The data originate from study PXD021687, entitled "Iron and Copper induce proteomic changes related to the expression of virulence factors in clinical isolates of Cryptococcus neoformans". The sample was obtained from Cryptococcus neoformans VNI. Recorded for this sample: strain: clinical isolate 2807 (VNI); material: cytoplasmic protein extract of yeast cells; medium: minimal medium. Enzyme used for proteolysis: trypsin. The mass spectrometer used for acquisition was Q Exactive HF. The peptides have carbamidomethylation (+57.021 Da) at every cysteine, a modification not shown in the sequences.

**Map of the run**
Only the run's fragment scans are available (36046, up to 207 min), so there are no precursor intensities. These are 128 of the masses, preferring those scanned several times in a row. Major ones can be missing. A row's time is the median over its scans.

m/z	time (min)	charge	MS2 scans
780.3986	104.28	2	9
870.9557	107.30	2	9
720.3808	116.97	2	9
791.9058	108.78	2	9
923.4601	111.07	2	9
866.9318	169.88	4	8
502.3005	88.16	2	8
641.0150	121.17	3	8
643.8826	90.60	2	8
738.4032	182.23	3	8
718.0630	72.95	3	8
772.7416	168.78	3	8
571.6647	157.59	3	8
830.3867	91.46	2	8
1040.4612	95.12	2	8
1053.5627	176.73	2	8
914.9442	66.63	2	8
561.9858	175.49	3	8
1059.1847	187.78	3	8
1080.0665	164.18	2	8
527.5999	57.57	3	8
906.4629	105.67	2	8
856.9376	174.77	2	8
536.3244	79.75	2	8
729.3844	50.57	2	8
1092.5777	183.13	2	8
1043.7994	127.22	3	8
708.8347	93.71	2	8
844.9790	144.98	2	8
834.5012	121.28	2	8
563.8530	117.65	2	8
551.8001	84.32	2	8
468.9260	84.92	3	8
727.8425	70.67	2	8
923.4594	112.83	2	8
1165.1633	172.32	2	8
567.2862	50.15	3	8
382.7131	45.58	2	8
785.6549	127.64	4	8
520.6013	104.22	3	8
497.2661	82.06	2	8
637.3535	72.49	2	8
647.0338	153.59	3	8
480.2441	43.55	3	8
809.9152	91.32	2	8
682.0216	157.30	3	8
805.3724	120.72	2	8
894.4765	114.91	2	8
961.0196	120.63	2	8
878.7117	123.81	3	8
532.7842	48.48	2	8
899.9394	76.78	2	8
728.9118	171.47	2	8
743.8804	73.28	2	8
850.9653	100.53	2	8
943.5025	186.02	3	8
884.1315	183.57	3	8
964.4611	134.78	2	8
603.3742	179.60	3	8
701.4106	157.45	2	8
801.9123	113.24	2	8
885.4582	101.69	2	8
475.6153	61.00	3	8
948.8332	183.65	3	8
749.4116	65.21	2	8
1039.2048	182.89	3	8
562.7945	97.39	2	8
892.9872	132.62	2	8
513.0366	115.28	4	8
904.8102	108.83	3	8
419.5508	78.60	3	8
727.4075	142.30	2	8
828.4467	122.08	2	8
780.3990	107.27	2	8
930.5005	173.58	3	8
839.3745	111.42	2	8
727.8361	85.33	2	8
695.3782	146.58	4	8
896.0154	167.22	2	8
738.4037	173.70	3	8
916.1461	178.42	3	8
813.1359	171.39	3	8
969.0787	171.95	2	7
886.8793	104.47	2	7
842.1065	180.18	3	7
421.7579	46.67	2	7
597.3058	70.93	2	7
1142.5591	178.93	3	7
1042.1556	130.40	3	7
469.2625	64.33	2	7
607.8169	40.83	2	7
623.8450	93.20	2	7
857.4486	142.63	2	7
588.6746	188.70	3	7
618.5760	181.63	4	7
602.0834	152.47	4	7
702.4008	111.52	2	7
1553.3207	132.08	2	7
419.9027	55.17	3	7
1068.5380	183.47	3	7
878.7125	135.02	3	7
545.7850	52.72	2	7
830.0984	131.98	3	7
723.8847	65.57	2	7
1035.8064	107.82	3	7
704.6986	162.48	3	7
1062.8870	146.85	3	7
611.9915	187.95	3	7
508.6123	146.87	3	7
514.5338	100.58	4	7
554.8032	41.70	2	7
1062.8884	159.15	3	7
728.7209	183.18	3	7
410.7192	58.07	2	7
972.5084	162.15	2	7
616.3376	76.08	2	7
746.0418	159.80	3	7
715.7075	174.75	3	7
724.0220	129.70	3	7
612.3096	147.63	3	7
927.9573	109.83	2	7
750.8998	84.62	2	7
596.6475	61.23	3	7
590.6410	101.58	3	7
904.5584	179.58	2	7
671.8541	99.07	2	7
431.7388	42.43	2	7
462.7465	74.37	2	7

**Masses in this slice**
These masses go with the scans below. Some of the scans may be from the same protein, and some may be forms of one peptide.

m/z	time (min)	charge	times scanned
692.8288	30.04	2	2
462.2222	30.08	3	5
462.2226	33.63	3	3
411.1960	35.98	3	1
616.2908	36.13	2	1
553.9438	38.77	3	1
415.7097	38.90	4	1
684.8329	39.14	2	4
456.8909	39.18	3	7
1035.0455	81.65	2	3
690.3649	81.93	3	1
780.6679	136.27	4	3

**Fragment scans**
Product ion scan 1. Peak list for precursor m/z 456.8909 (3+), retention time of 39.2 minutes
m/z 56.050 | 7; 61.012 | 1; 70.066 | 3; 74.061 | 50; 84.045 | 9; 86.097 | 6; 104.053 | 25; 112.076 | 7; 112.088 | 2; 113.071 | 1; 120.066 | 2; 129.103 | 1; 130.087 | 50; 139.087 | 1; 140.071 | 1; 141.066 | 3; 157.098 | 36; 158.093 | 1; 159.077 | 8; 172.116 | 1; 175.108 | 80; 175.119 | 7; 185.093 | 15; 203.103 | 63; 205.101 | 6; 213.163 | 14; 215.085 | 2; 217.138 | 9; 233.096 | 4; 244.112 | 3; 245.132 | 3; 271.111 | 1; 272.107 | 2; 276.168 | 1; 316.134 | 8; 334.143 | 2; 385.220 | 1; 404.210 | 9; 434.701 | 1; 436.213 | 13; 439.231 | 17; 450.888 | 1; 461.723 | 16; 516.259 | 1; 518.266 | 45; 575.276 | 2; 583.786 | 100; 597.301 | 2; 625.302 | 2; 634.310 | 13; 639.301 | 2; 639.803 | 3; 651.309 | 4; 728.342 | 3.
Peptide call: TTMIDRPDYTR
ID confidence: near certain, 99%
Peaks accounted for: 175.119 y1, 276.168 y2, 439.231 y3, 651.309 y5, 404.210 y6(2+), 461.723 y7(2+), 518.266 y8(2+), 583.786 y9(2+), 634.310 y10(2+), 203.103 b2, 334.143 b3, 158.093 y1-NH3, 575.276 y9-NH3(2+), 625.302 y10-H2O(2+), 185.093 b2-H2O, 316.134 b3-H2O, 74.061 a1, 175.108 a2, 450.888 parent-H2O(3+), 205.101 int. TM-CO, 215.085 int. TM-H2O, 217.138 int. MI-CO, 233.096 int. TM, 245.132 int. MI, 385.220 int. IDR, 516.259 int. MIDR, 70.066 imm. P, 86.097 imm. L/I, 104.053 imm. M, 112.088 imm. R-NH3

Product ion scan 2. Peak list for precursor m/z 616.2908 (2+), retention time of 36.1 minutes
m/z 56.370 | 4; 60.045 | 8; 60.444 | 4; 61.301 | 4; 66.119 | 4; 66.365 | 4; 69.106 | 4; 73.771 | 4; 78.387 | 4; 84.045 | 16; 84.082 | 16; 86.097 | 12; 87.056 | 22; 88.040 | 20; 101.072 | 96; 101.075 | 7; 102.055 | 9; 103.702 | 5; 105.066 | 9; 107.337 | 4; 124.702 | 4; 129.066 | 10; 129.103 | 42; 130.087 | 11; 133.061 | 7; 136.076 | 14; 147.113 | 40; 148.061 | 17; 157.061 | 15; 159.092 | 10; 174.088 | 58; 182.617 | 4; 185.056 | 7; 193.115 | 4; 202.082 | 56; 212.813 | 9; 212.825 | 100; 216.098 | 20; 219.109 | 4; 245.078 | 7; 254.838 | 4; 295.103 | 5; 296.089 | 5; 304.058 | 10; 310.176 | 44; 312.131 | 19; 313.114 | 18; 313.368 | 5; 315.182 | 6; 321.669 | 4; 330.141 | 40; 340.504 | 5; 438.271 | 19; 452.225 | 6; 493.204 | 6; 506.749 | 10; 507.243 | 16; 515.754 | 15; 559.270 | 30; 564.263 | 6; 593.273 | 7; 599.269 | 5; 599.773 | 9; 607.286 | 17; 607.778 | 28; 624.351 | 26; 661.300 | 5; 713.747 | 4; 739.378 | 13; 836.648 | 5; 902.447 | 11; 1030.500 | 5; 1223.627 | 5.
Peptide call: NSQYDWKYK
ID confidence: near certain, 99%
Peaks accounted for: 147.113 y1, 310.176 y2, 438.271 y3, 624.351 y4, 739.378 y5, 902.447 y6, 1030.500 y7, 515.754 y7(2+), 559.270 y8(2+), 202.082 b2, 330.141 b3, 493.204 b4, 129.103 y1-H2O, 130.087 y1-NH3, 506.749 y7-H2O(2+), 507.243 y7-NH3(2+), 185.056 b2-NH3, 312.131 b3-H2O, 313.114 b3-NH3, 87.056 a1, 174.088 a2, 607.286 parent-H2O(2+), 607.778 parent-NH3(2+), 216.098 int. SQ, 315.182 int. WK, 593.273 int. YDWK, 60.045 imm. S, 84.045 imm. Q-NH3, 84.082 imm. K-NH3, 88.040 imm. D, 101.072 imm. Q, 136.076 imm. Y, 159.092 imm. W

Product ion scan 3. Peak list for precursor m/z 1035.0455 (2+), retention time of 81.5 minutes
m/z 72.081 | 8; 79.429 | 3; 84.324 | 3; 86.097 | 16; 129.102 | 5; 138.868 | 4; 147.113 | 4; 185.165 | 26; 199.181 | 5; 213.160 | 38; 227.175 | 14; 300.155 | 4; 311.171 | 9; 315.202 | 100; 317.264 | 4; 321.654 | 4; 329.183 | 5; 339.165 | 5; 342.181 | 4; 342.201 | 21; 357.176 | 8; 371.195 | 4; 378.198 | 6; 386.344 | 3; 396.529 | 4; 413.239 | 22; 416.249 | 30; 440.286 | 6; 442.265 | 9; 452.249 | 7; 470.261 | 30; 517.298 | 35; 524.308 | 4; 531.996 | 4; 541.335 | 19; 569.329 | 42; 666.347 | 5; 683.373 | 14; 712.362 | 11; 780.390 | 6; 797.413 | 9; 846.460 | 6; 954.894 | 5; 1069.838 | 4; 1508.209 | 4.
Peptide call: LVEAGVNNPSEITDITTPAK
ID confidence: near certain, 99%
Peaks accounted for: 147.113 y1, 315.202 y3, 416.249 y4, 517.298 y5, 846.460 y8, 213.160 b2, 342.201 b3, 413.239 b4, 470.261 b5, 569.329 b6, 683.373 b7, 797.413 b8, 129.102 y1-H2O, 452.249 b5-H2O, 666.347 b7-NH3, 780.390 b8-NH3, 185.165 a2, 442.265 a5, 541.335 a6, 300.155 int. VEA, 357.176 int. VEAG, 371.195 int. TTPA, 72.081 imm. V, 86.097 imm. L/I

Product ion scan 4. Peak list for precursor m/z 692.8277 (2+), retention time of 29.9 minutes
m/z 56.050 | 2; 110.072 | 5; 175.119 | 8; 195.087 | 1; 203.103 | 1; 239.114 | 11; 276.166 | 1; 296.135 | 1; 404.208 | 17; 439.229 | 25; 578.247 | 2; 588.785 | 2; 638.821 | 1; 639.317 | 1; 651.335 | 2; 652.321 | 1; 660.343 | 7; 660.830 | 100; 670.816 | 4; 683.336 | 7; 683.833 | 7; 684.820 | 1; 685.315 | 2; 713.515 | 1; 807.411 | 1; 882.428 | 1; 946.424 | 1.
Compared with scan 1, the neutral mass is about 15.99 Da heavier. Recurring here: that scan's b2, y1, y2, y3 and y6(2+).
Peptide call: TTM[+15.9949]IDRPDYTR
ID confidence: near certain, 99%
Peaks accounted for: 175.119 y1, 276.166 y2, 439.229 y3, 807.411 y6, 404.208 y6(2+), 203.103 b2, 578.247 b5, 946.424 b8, 882.428 b8-CH4SO, 660.830 parent-CH4SO(2+)

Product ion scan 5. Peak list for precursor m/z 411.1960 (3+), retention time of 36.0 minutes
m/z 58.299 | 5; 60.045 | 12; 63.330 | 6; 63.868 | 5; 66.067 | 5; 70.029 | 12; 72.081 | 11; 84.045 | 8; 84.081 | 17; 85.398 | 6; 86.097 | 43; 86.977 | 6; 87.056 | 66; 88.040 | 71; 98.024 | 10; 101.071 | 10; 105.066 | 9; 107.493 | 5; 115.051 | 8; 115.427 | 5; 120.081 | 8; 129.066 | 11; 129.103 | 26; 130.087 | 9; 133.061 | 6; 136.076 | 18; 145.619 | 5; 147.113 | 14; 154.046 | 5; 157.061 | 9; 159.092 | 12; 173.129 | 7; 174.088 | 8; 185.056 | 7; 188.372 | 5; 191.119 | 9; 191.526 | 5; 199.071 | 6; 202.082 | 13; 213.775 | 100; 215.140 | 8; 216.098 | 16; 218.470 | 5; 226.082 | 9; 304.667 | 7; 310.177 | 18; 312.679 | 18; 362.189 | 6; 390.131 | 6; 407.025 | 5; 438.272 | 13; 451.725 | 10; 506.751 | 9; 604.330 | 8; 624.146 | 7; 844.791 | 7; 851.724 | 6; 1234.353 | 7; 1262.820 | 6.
The same neutral mass as scan 2, at another charge and at about the same time. Recurring here: scan 2's b2, y1, y2 and y3.
Peptide call: NSQYDWKYK
ID confidence: near certain, 99%
Peaks accounted for: 147.113 y1, 310.177 y2, 438.272 y3, 312.679 y4(2+), 451.725 y6(2+), 202.082 b2, 129.103 y1-H2O, 130.087 y1-NH3, 506.751 y7-H2O(2+), 185.056 b2-NH3, 87.056 a1, 174.088 a2, 60.045 imm. S, 84.045 imm. Q-NH3, 84.081 imm. K-NH3, 88.040 imm. D, 101.071 imm. Q, 136.076 imm. Y, 159.092 imm. W

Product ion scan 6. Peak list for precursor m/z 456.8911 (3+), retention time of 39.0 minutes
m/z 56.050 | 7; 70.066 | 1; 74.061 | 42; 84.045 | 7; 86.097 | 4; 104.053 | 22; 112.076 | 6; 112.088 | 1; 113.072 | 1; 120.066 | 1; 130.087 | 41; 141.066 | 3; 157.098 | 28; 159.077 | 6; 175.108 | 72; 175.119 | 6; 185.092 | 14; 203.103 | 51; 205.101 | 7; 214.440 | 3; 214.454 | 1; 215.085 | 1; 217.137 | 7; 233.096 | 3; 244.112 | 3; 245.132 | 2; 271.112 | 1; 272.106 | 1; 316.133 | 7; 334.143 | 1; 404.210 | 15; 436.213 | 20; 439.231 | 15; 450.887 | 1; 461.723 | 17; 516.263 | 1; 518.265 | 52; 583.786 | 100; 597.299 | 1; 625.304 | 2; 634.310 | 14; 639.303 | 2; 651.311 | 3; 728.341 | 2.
Same precursor as scan 1 and at about the same time. The peaks in common include that scan's y1, y3, y5, y6(2+), y7(2+), y8(2+), y9(2+) and y10(2+).
Peptide call: TTMIDRPDYTR
ID confidence: near certain, 99%
Peaks accounted for: 175.119 y1, 439.231 y3, 651.311 y5, 404.210 y6(2+), 461.723 y7(2+), 518.265 y8(2+), 583.786 y9(2+), 634.310 y10(2+), 203.103 b2, 334.143 b3, 625.304 y10-H2O(2+), 185.092 b2-H2O, 316.133 b3-H2O, 74.061 a1, 175.108 a2, 450.887 parent-H2O(3+), 205.101 int. TM-CO, 215.085 int. TM-H2O, 217.137 int. MI-CO, 233.096 int. TM, 245.132 int. MI, 516.263 int. MIDR, 70.066 imm. P, 86.097 imm. L/I, 104.053 imm. M, 112.088 imm. R-NH3

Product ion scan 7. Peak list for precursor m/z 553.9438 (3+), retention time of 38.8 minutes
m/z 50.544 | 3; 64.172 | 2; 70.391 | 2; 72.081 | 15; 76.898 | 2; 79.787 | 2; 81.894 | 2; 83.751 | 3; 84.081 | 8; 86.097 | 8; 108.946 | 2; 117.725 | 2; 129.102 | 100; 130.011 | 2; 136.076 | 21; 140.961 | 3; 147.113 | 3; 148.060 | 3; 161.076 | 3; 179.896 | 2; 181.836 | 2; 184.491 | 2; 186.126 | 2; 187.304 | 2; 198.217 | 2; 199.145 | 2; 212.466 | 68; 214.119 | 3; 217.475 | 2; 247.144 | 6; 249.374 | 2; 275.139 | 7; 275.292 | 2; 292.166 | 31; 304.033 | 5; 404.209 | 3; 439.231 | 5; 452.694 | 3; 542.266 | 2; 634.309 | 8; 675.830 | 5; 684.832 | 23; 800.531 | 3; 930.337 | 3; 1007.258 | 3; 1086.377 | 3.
Compared with scan 6, this peptide measures about 291.16 Da heavier. Recurring here: that scan's y3, y6(2+) and y10(2+).
Peptide call: YKTTMIDRPDYTR
ID confidence: very likely, 90%
Peaks accounted for: 439.231 y3, 404.209 y6(2+), 634.309 y10(2+), 684.832 y11(2+), 292.166 b2, 675.830 y11-H2O(2+), 275.139 b2-NH3, 84.081 imm. K-NH3, 86.097 imm. L/I, 136.076 imm. Y

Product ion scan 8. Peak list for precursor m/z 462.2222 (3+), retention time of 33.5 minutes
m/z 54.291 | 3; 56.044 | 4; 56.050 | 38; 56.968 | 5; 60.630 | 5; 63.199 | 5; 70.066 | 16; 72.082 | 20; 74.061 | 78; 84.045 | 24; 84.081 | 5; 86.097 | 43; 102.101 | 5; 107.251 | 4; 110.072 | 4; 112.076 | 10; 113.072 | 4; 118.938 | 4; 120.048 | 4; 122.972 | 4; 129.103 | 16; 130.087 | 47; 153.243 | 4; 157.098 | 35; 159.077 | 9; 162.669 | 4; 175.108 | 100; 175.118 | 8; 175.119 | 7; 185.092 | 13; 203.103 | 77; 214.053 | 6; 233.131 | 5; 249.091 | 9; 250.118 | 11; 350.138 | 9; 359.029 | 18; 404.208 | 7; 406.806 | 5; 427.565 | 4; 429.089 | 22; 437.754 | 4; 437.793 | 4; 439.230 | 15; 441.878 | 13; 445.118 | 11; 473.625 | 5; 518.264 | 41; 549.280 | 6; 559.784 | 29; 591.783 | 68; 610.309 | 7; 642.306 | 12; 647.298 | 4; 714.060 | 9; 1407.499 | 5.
The same neutral mass as scan 4, in a different charge state, but 4 min later. Shared peaks include scan 4's b2, y1, y3 and y6(2+).
Peptide call: TTM[+15.9949]IDRPDYTR
ID confidence: near certain, 99%
Peaks accounted for: 175.119 y1, 439.230 y3, 404.208 y6(2+), 518.264 y8(2+), 591.783 y9(2+), 642.306 y10(2+), 203.103 b2, 350.138 b3, 559.784 y9-CH4SO(2+), 610.309 y10-CH4SO(2+), 185.092 b2-H2O, 74.061 a1, 175.108 a2, 249.091 int. TM[+15.9949], 70.066 imm. P, 86.097 imm. L/I

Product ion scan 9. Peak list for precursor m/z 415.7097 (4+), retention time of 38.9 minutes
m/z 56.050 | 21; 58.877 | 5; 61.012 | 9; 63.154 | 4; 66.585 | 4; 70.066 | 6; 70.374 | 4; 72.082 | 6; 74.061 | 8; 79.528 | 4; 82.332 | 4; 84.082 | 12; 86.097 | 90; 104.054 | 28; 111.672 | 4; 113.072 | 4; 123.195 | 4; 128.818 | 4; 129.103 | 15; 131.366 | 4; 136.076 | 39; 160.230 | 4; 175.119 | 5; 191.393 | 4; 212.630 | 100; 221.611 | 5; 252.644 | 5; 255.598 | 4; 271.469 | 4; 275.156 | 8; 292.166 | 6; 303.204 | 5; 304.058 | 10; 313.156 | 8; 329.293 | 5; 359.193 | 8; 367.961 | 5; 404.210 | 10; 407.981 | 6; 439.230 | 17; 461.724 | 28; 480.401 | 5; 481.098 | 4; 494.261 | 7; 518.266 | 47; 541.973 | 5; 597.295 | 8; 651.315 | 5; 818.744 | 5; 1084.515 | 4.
Same neutral mass as scan 7, at another charge and at about the same time. The peaks in common include scan 7's b2, y3 and y6(2+).
Peptide call: YKTTMIDRPDYTR
ID confidence: near certain, 99%
Peaks accounted for: 175.119 y1, 439.230 y3, 651.315 y5, 404.210 y6(2+), 461.724 y7(2+), 518.266 y8(2+), 292.166 b2, 494.261 b4, 313.156 b5(2+), 70.066 imm. P, 74.061 imm. T, 84.082 imm. K-NH3, 86.097 imm. L/I, 104.054 imm. M, 136.076 imm. Y

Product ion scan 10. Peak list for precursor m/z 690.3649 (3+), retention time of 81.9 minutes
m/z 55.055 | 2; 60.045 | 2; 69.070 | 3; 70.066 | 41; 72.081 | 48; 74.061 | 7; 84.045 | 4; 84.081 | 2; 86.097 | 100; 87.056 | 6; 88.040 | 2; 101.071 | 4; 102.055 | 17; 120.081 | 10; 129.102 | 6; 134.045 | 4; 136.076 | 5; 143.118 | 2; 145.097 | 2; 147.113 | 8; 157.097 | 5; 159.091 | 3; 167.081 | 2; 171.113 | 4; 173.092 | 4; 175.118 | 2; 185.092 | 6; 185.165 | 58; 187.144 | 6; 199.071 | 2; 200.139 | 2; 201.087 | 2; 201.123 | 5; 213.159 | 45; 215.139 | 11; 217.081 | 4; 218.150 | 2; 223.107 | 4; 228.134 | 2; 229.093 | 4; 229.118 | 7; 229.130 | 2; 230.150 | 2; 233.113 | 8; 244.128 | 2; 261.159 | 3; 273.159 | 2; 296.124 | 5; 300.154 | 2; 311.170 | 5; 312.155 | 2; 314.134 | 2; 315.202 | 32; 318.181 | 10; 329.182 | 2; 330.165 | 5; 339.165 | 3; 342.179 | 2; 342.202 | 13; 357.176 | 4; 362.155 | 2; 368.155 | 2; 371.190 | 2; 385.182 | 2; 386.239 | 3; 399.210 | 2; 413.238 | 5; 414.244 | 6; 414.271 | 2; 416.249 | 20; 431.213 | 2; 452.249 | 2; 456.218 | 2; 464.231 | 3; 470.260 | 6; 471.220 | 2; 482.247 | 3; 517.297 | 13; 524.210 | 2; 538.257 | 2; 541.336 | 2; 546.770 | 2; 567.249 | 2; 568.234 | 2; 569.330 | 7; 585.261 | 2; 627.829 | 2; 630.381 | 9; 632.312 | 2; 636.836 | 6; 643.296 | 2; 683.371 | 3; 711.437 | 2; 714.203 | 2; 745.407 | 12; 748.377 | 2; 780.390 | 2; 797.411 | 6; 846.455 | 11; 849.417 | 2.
The same neutral mass as scan 3, at another charge and at about the same time. Shared peaks include that scan's b6, b7, b8, y1, y3, y4, y5 and y8.
Peptide call: LVEAGVNNPSEITDITTPAK
ID confidence: near certain, 99%
Peaks accounted for: 147.113 y1, 74.061 y1(2+), 218.150 y2, 315.202 y3, 416.249 y4, 517.297 y5, 630.381 y6, 745.407 y7, 846.455 y8, 636.836 y12(2+), 213.159 b2, 342.202 b3, 413.238 b4, 470.260 b5, 569.330 b6, 683.371 b7, 797.411 b8, 129.102 y1-H2O, 200.139 y2-H2O, 201.123 y2-NH3, 627.829 y12-H2O(2+), 452.249 b5-H2O, 780.390 b8-NH3, 185.165 a2, 541.336 a6, 157.097 int. GV, 167.081 int. PS-H2O, 173.092 int. EA-CO, 185.092 int. PS, 187.144 int. IT-CO, 199.071 int. SE-H2O, 201.087 int. EA, 215.139 int. IT, 217.081 int. SE, 228.134 int. AGV, 229.093 int. NN, 229.118 int. VE, 296.124 int. PSE-H2O, 300.154 int. VEA, 312.155 int. SEI-H2O, 314.134 int. PSE, 330.165 int. SEI, 342.179 int. AGVN, 357.176 int. VEAG, 371.190 int. TTPA, 385.182 int. GVNN, 431.213 int. SEIT, 643.296 int. PSEITD, 60.045 imm. S, 70.066 imm. P, 72.081 imm. V, 84.045 imm. E-H2O, 84.081 imm. K-NH3, 86.097 imm. L/I, 87.056 imm. N, 88.040 imm. D, 102.055 imm. E

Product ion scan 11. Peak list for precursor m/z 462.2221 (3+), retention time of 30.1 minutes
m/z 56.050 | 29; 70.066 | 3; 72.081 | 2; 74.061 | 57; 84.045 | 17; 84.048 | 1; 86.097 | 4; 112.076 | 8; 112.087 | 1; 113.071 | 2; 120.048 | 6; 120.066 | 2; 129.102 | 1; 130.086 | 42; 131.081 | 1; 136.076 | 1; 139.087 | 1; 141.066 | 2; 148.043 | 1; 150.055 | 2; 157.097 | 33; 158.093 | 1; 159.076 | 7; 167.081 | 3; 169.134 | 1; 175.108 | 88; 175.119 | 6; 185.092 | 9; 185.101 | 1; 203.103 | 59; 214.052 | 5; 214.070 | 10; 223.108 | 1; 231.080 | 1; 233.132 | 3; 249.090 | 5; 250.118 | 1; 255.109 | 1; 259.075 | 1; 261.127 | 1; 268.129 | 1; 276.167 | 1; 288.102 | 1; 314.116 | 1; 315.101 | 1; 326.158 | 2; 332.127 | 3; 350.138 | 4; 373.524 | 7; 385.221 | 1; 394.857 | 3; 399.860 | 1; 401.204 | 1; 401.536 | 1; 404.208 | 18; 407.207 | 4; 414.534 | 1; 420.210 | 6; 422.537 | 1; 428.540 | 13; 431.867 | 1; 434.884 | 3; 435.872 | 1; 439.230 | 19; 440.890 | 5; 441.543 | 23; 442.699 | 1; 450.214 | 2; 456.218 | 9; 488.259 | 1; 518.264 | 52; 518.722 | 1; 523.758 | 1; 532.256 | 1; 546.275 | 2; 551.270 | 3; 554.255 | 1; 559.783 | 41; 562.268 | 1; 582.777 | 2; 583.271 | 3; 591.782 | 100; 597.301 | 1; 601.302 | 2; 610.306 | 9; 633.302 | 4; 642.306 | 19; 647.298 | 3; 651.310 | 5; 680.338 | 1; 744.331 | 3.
The same precursor as scan 8, but 3 min earlier. The peaks in common include scan 8's b2, b3, y1, y3, y6(2+), y8(2+), y9(2+) and y10(2+).
Peptide call: TTM[+15.9949]IDRPDYTR
ID confidence: near certain, 99%
Peaks accounted for: 175.119 y1, 276.167 y2, 439.230 y3, 554.255 y4, 651.310 y5, 326.158 y5(2+), 404.208 y6(2+), 518.264 y8(2+), 591.782 y9(2+), 394.857 y9(3+), 642.306 y10(2+), 428.540 y10(3+), 203.103 b2, 350.138 b3, 158.093 y1-NH3, 633.302 y5-H2O, 559.783 y9-CH4SO(2+), 582.777 y9-H2O(2+), 583.271 y9-NH3(2+), 610.306 y10-CH4SO(2+), 185.092 b2-H2O, 332.127 b3-H2O, 74.061 a1, 175.108 a2, 440.890 parent-CH4SO(3+), 456.218 parent-H2O(3+), 231.080 int. TM[+15.9949]-H2O, 233.132 int. M[+15.9949]I-CO, 249.090 int. TM[+15.9949], 261.127 int. M[+15.9949]I, 385.221 int. IDR, 532.256 int. M[+15.9949]IDR, 70.066 imm. P, 86.097 imm. L/I, 112.087 imm. R-NH3, 136.076 imm. Y

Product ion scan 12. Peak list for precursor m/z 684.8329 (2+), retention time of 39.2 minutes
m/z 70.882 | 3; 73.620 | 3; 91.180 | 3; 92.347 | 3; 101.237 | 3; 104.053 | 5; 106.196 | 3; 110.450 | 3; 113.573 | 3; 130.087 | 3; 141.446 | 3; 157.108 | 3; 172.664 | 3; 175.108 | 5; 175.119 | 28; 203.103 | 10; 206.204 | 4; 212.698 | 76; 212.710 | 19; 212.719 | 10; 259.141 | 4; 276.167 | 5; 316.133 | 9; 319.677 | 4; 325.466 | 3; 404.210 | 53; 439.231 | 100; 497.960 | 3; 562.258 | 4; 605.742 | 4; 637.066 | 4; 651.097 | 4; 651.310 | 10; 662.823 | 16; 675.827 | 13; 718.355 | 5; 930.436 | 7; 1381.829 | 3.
Same neutral mass as scan 6, in a different charge state and at about the same time. Shared peaks include that scan's b2, y1, y3, y5 and y6(2+).
Peptide call: TTMIDRPDYTR
ID confidence: near certain, 99%
Peaks accounted for: 175.119 y1, 276.167 y2, 439.231 y3, 651.310 y5, 404.210 y6(2+), 203.103 b2, 562.258 b5, 718.355 b6, 930.436 b8, 157.108 y1-H2O, 259.141 y2-NH3, 316.133 b3-H2O, 175.108 a2, 675.827 parent-H2O(2+), 104.053 imm. M

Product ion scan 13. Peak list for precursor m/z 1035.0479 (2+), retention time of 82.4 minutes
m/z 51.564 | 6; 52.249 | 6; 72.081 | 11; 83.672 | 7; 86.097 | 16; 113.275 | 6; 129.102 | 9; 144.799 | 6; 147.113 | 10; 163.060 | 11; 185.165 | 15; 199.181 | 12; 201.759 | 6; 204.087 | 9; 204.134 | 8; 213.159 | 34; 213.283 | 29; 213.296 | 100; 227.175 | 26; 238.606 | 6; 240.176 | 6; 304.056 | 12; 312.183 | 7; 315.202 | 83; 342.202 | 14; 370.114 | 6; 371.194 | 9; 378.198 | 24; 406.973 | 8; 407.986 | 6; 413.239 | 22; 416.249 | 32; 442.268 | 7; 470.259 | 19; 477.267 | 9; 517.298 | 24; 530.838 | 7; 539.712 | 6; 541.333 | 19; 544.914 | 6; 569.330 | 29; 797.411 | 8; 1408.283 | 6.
The same precursor as scan 3. Recurring here: scan 3's b4, b5, b6, b8, y1, y3, y4 and y5.
Peptide call: LVEAGVNNPSEITDITTPAK
ID confidence: very likely, 90%
Peaks accounted for: 147.113 y1, 315.202 y3, 416.249 y4, 517.298 y5, 213.159 b2, 342.202 b3, 413.239 b4, 470.259 b5, 569.330 b6, 797.411 b8, 129.102 y1-H2O, 185.165 a2, 442.268 a5, 541.333 a6, 371.194 int. TTPA, 72.081 imm. V, 86.097 imm. L/I

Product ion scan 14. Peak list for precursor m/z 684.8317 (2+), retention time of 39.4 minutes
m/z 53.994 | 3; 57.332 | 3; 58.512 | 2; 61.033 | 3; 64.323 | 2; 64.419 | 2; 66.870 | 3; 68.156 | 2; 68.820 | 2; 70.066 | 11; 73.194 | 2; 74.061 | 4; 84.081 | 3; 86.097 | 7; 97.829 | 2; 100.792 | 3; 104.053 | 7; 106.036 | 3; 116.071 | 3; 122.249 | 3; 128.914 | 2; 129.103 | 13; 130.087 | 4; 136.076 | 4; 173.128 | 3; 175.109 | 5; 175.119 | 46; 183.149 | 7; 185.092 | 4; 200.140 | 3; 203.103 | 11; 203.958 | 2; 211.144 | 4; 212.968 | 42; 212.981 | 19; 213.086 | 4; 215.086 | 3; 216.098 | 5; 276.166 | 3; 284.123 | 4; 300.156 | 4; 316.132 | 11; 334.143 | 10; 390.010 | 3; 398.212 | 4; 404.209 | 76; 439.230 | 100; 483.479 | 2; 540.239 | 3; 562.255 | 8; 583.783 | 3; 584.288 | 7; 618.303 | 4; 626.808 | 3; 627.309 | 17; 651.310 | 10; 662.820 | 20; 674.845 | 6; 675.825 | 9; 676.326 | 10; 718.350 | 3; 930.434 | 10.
The same neutral mass as scan 1, at another charge and at about the same time. Shared peaks include scan 1's b2, b3, y1, y2, y3, y5, y6(2+) and y9(2+).
Peptide call: TTMIDRPDYTR
ID confidence: near certain, 99%
Peaks accounted for: 175.119 y1, 276.166 y2, 439.230 y3, 651.310 y5, 404.209 y6(2+), 583.783 y9(2+), 203.103 b2, 334.143 b3, 562.255 b5, 718.350 b6, 930.434 b8, 185.092 b2-H2O, 316.132 b3-H2O, 74.061 a1, 175.109 a2, 675.825 parent-H2O(2+), 213.086 int. PD, 70.066 imm. P, 86.097 imm. L/I, 104.053 imm. M, 136.076 imm. Y, 676.326 parent-H2O(2+)+i

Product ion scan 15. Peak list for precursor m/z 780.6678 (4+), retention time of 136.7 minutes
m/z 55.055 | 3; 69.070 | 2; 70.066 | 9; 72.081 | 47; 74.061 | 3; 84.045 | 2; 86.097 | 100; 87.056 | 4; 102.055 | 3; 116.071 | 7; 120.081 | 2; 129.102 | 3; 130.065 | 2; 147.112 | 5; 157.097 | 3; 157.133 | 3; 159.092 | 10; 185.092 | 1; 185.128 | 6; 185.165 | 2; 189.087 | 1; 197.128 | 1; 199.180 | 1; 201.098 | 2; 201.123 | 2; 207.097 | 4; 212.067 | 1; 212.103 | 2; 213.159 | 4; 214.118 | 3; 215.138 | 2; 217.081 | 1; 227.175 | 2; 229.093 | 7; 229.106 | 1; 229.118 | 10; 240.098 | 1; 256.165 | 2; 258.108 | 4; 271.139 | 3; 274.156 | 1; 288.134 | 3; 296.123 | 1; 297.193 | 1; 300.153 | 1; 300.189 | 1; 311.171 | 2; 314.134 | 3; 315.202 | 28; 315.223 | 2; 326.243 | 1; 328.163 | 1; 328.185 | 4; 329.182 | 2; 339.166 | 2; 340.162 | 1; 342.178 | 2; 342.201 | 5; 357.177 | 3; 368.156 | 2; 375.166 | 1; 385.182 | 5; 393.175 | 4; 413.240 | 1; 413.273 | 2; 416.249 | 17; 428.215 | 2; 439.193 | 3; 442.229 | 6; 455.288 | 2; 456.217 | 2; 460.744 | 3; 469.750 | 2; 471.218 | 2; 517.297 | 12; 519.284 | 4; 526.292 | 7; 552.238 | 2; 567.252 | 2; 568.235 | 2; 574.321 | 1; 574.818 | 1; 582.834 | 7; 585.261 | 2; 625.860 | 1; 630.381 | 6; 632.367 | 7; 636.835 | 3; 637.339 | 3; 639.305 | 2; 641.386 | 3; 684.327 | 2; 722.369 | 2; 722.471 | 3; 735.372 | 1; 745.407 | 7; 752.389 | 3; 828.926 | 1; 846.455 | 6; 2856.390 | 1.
Peptide call: LAE[+14.0157]NPNVSVLLVEAGVNNPSEITDITTPAK
ID confidence: toss-up, 40%
Peaks accounted for: 147.112 y1, 74.061 y1(2+), 315.202 y3, 416.249 y4, 517.297 y5, 630.381 y6, 745.407 y7, 846.455 y8, 636.835 y12(2+), 828.926 y16(2+), 185.128 b2, 328.185 b3, 442.229 b4, 752.389 b7, 129.102 y1-H2O, 201.123 y2-NH3, 297.193 y3-H2O, 735.372 b7-NH3, 157.133 a2, 300.189 a3, 157.097 int. GV, 185.092 int. PS, 185.165 int. VL-CO, 189.087 int. SE-CO, 197.128 int. IT-H2O, 199.180 int. LL-CO, 201.098 int. NN-CO, 212.103 int. NP, 213.159 int. VL, 214.118 int. NV, 215.138 int. IT, 217.081 int. SE, 227.175 int. LL, 229.093 int. NN, 229.118 int. VE, 240.098 int. E[+14.0157]N-H2O, 258.108 int. E[+14.0157]N, 271.139 int. GVN, 296.123 int. PSE-H2O, 300.153 int. VEA, 311.171 int. PNV, 314.134 int. PSE, 326.243 int. VLL, 328.163 int. VNN, 342.178 int. AGVN, 342.201 int. LVE, 357.177 int. VEAG, 385.182 int. GVNN, 413.240 int. LVEA, 413.273 int. SVLL, 455.288 int. LLVE, 70.066 imm. P, 72.081 imm. V, 84.045 imm. E-H2O, 86.097 imm. L/I, 87.056 imm. N, 102.055 imm. E, 637.339 y12(2+)+i

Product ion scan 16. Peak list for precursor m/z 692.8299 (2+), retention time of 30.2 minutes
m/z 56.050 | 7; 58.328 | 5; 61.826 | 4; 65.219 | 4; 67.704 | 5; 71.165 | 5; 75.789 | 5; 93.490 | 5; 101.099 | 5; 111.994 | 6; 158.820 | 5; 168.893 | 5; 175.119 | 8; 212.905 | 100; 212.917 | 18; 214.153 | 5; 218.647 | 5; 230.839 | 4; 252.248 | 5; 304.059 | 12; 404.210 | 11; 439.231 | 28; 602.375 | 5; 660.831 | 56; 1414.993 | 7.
Same neutral mass as scan 8, at another charge, but 3 min earlier. Shared peaks include that scan's y1, y3 and y6(2+).
Peptide call: TTM[+15.9949]IDRPDYTR
ID confidence: very likely, 90%
Peaks accounted for: 175.119 y1, 439.231 y3, 404.210 y6(2+), 660.831 parent-CH4SO(2+)

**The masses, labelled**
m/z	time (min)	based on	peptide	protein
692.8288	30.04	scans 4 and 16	TTM[+15.9949]IDRPDYTR	Glucose-methanol-choline oxidoreductase (J9VS38)
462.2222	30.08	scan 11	TTM[+15.9949]IDRPDYTR	Glucose-methanol-choline oxidoreductase (J9VS38)
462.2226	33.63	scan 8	TTM[+15.9949]IDRPDYTR	Glucose-methanol-choline oxidoreductase (J9VS38)
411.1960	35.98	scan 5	NSQYDWKYK	Glucose-methanol-choline oxidoreductase (J9VS38)
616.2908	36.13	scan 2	NSQYDWKYK	Glucose-methanol-choline oxidoreductase (J9VS38)
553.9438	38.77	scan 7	YKTTMIDRPDYTR	Glucose-methanol-choline oxidoreductase (J9VS38)
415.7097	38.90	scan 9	YKTTMIDRPDYTR	Glucose-methanol-choline oxidoreductase (J9VS38)
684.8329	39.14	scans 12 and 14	TTMIDRPDYTR	Glucose-methanol-choline oxidoreductase (J9VS38)
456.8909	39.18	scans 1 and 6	TTMIDRPDYTR	Glucose-methanol-choline oxidoreductase (J9VS38)
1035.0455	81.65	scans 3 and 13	LVEAGVNNPSEITDITTPAK	Glucose-methanol-choline oxidoreductase (J9VS38)
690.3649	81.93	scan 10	LVEAGVNNPSEITDITTPAK	Glucose-methanol-choline oxidoreductase (J9VS38)
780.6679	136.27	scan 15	LAE[+14.0157]NPNVSVLLVEAGVNNPSEITDITTPAK (only a guess)	Glucose-methanol-choline oxidoreductase (J9VS38), if the peptide is right

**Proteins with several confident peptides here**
- Scans 1, 2, 3, 4, 5, 6, 7, 8, 9, 10, 11, 12, 13, 14 and 16: 4 peptides of Glucose-methanol-choline oxidoreductase (CNAG_05258, J9VS38). These scans cover residues 43-62 and 68-87 of its 588 residues. Scan 15 may belong here too.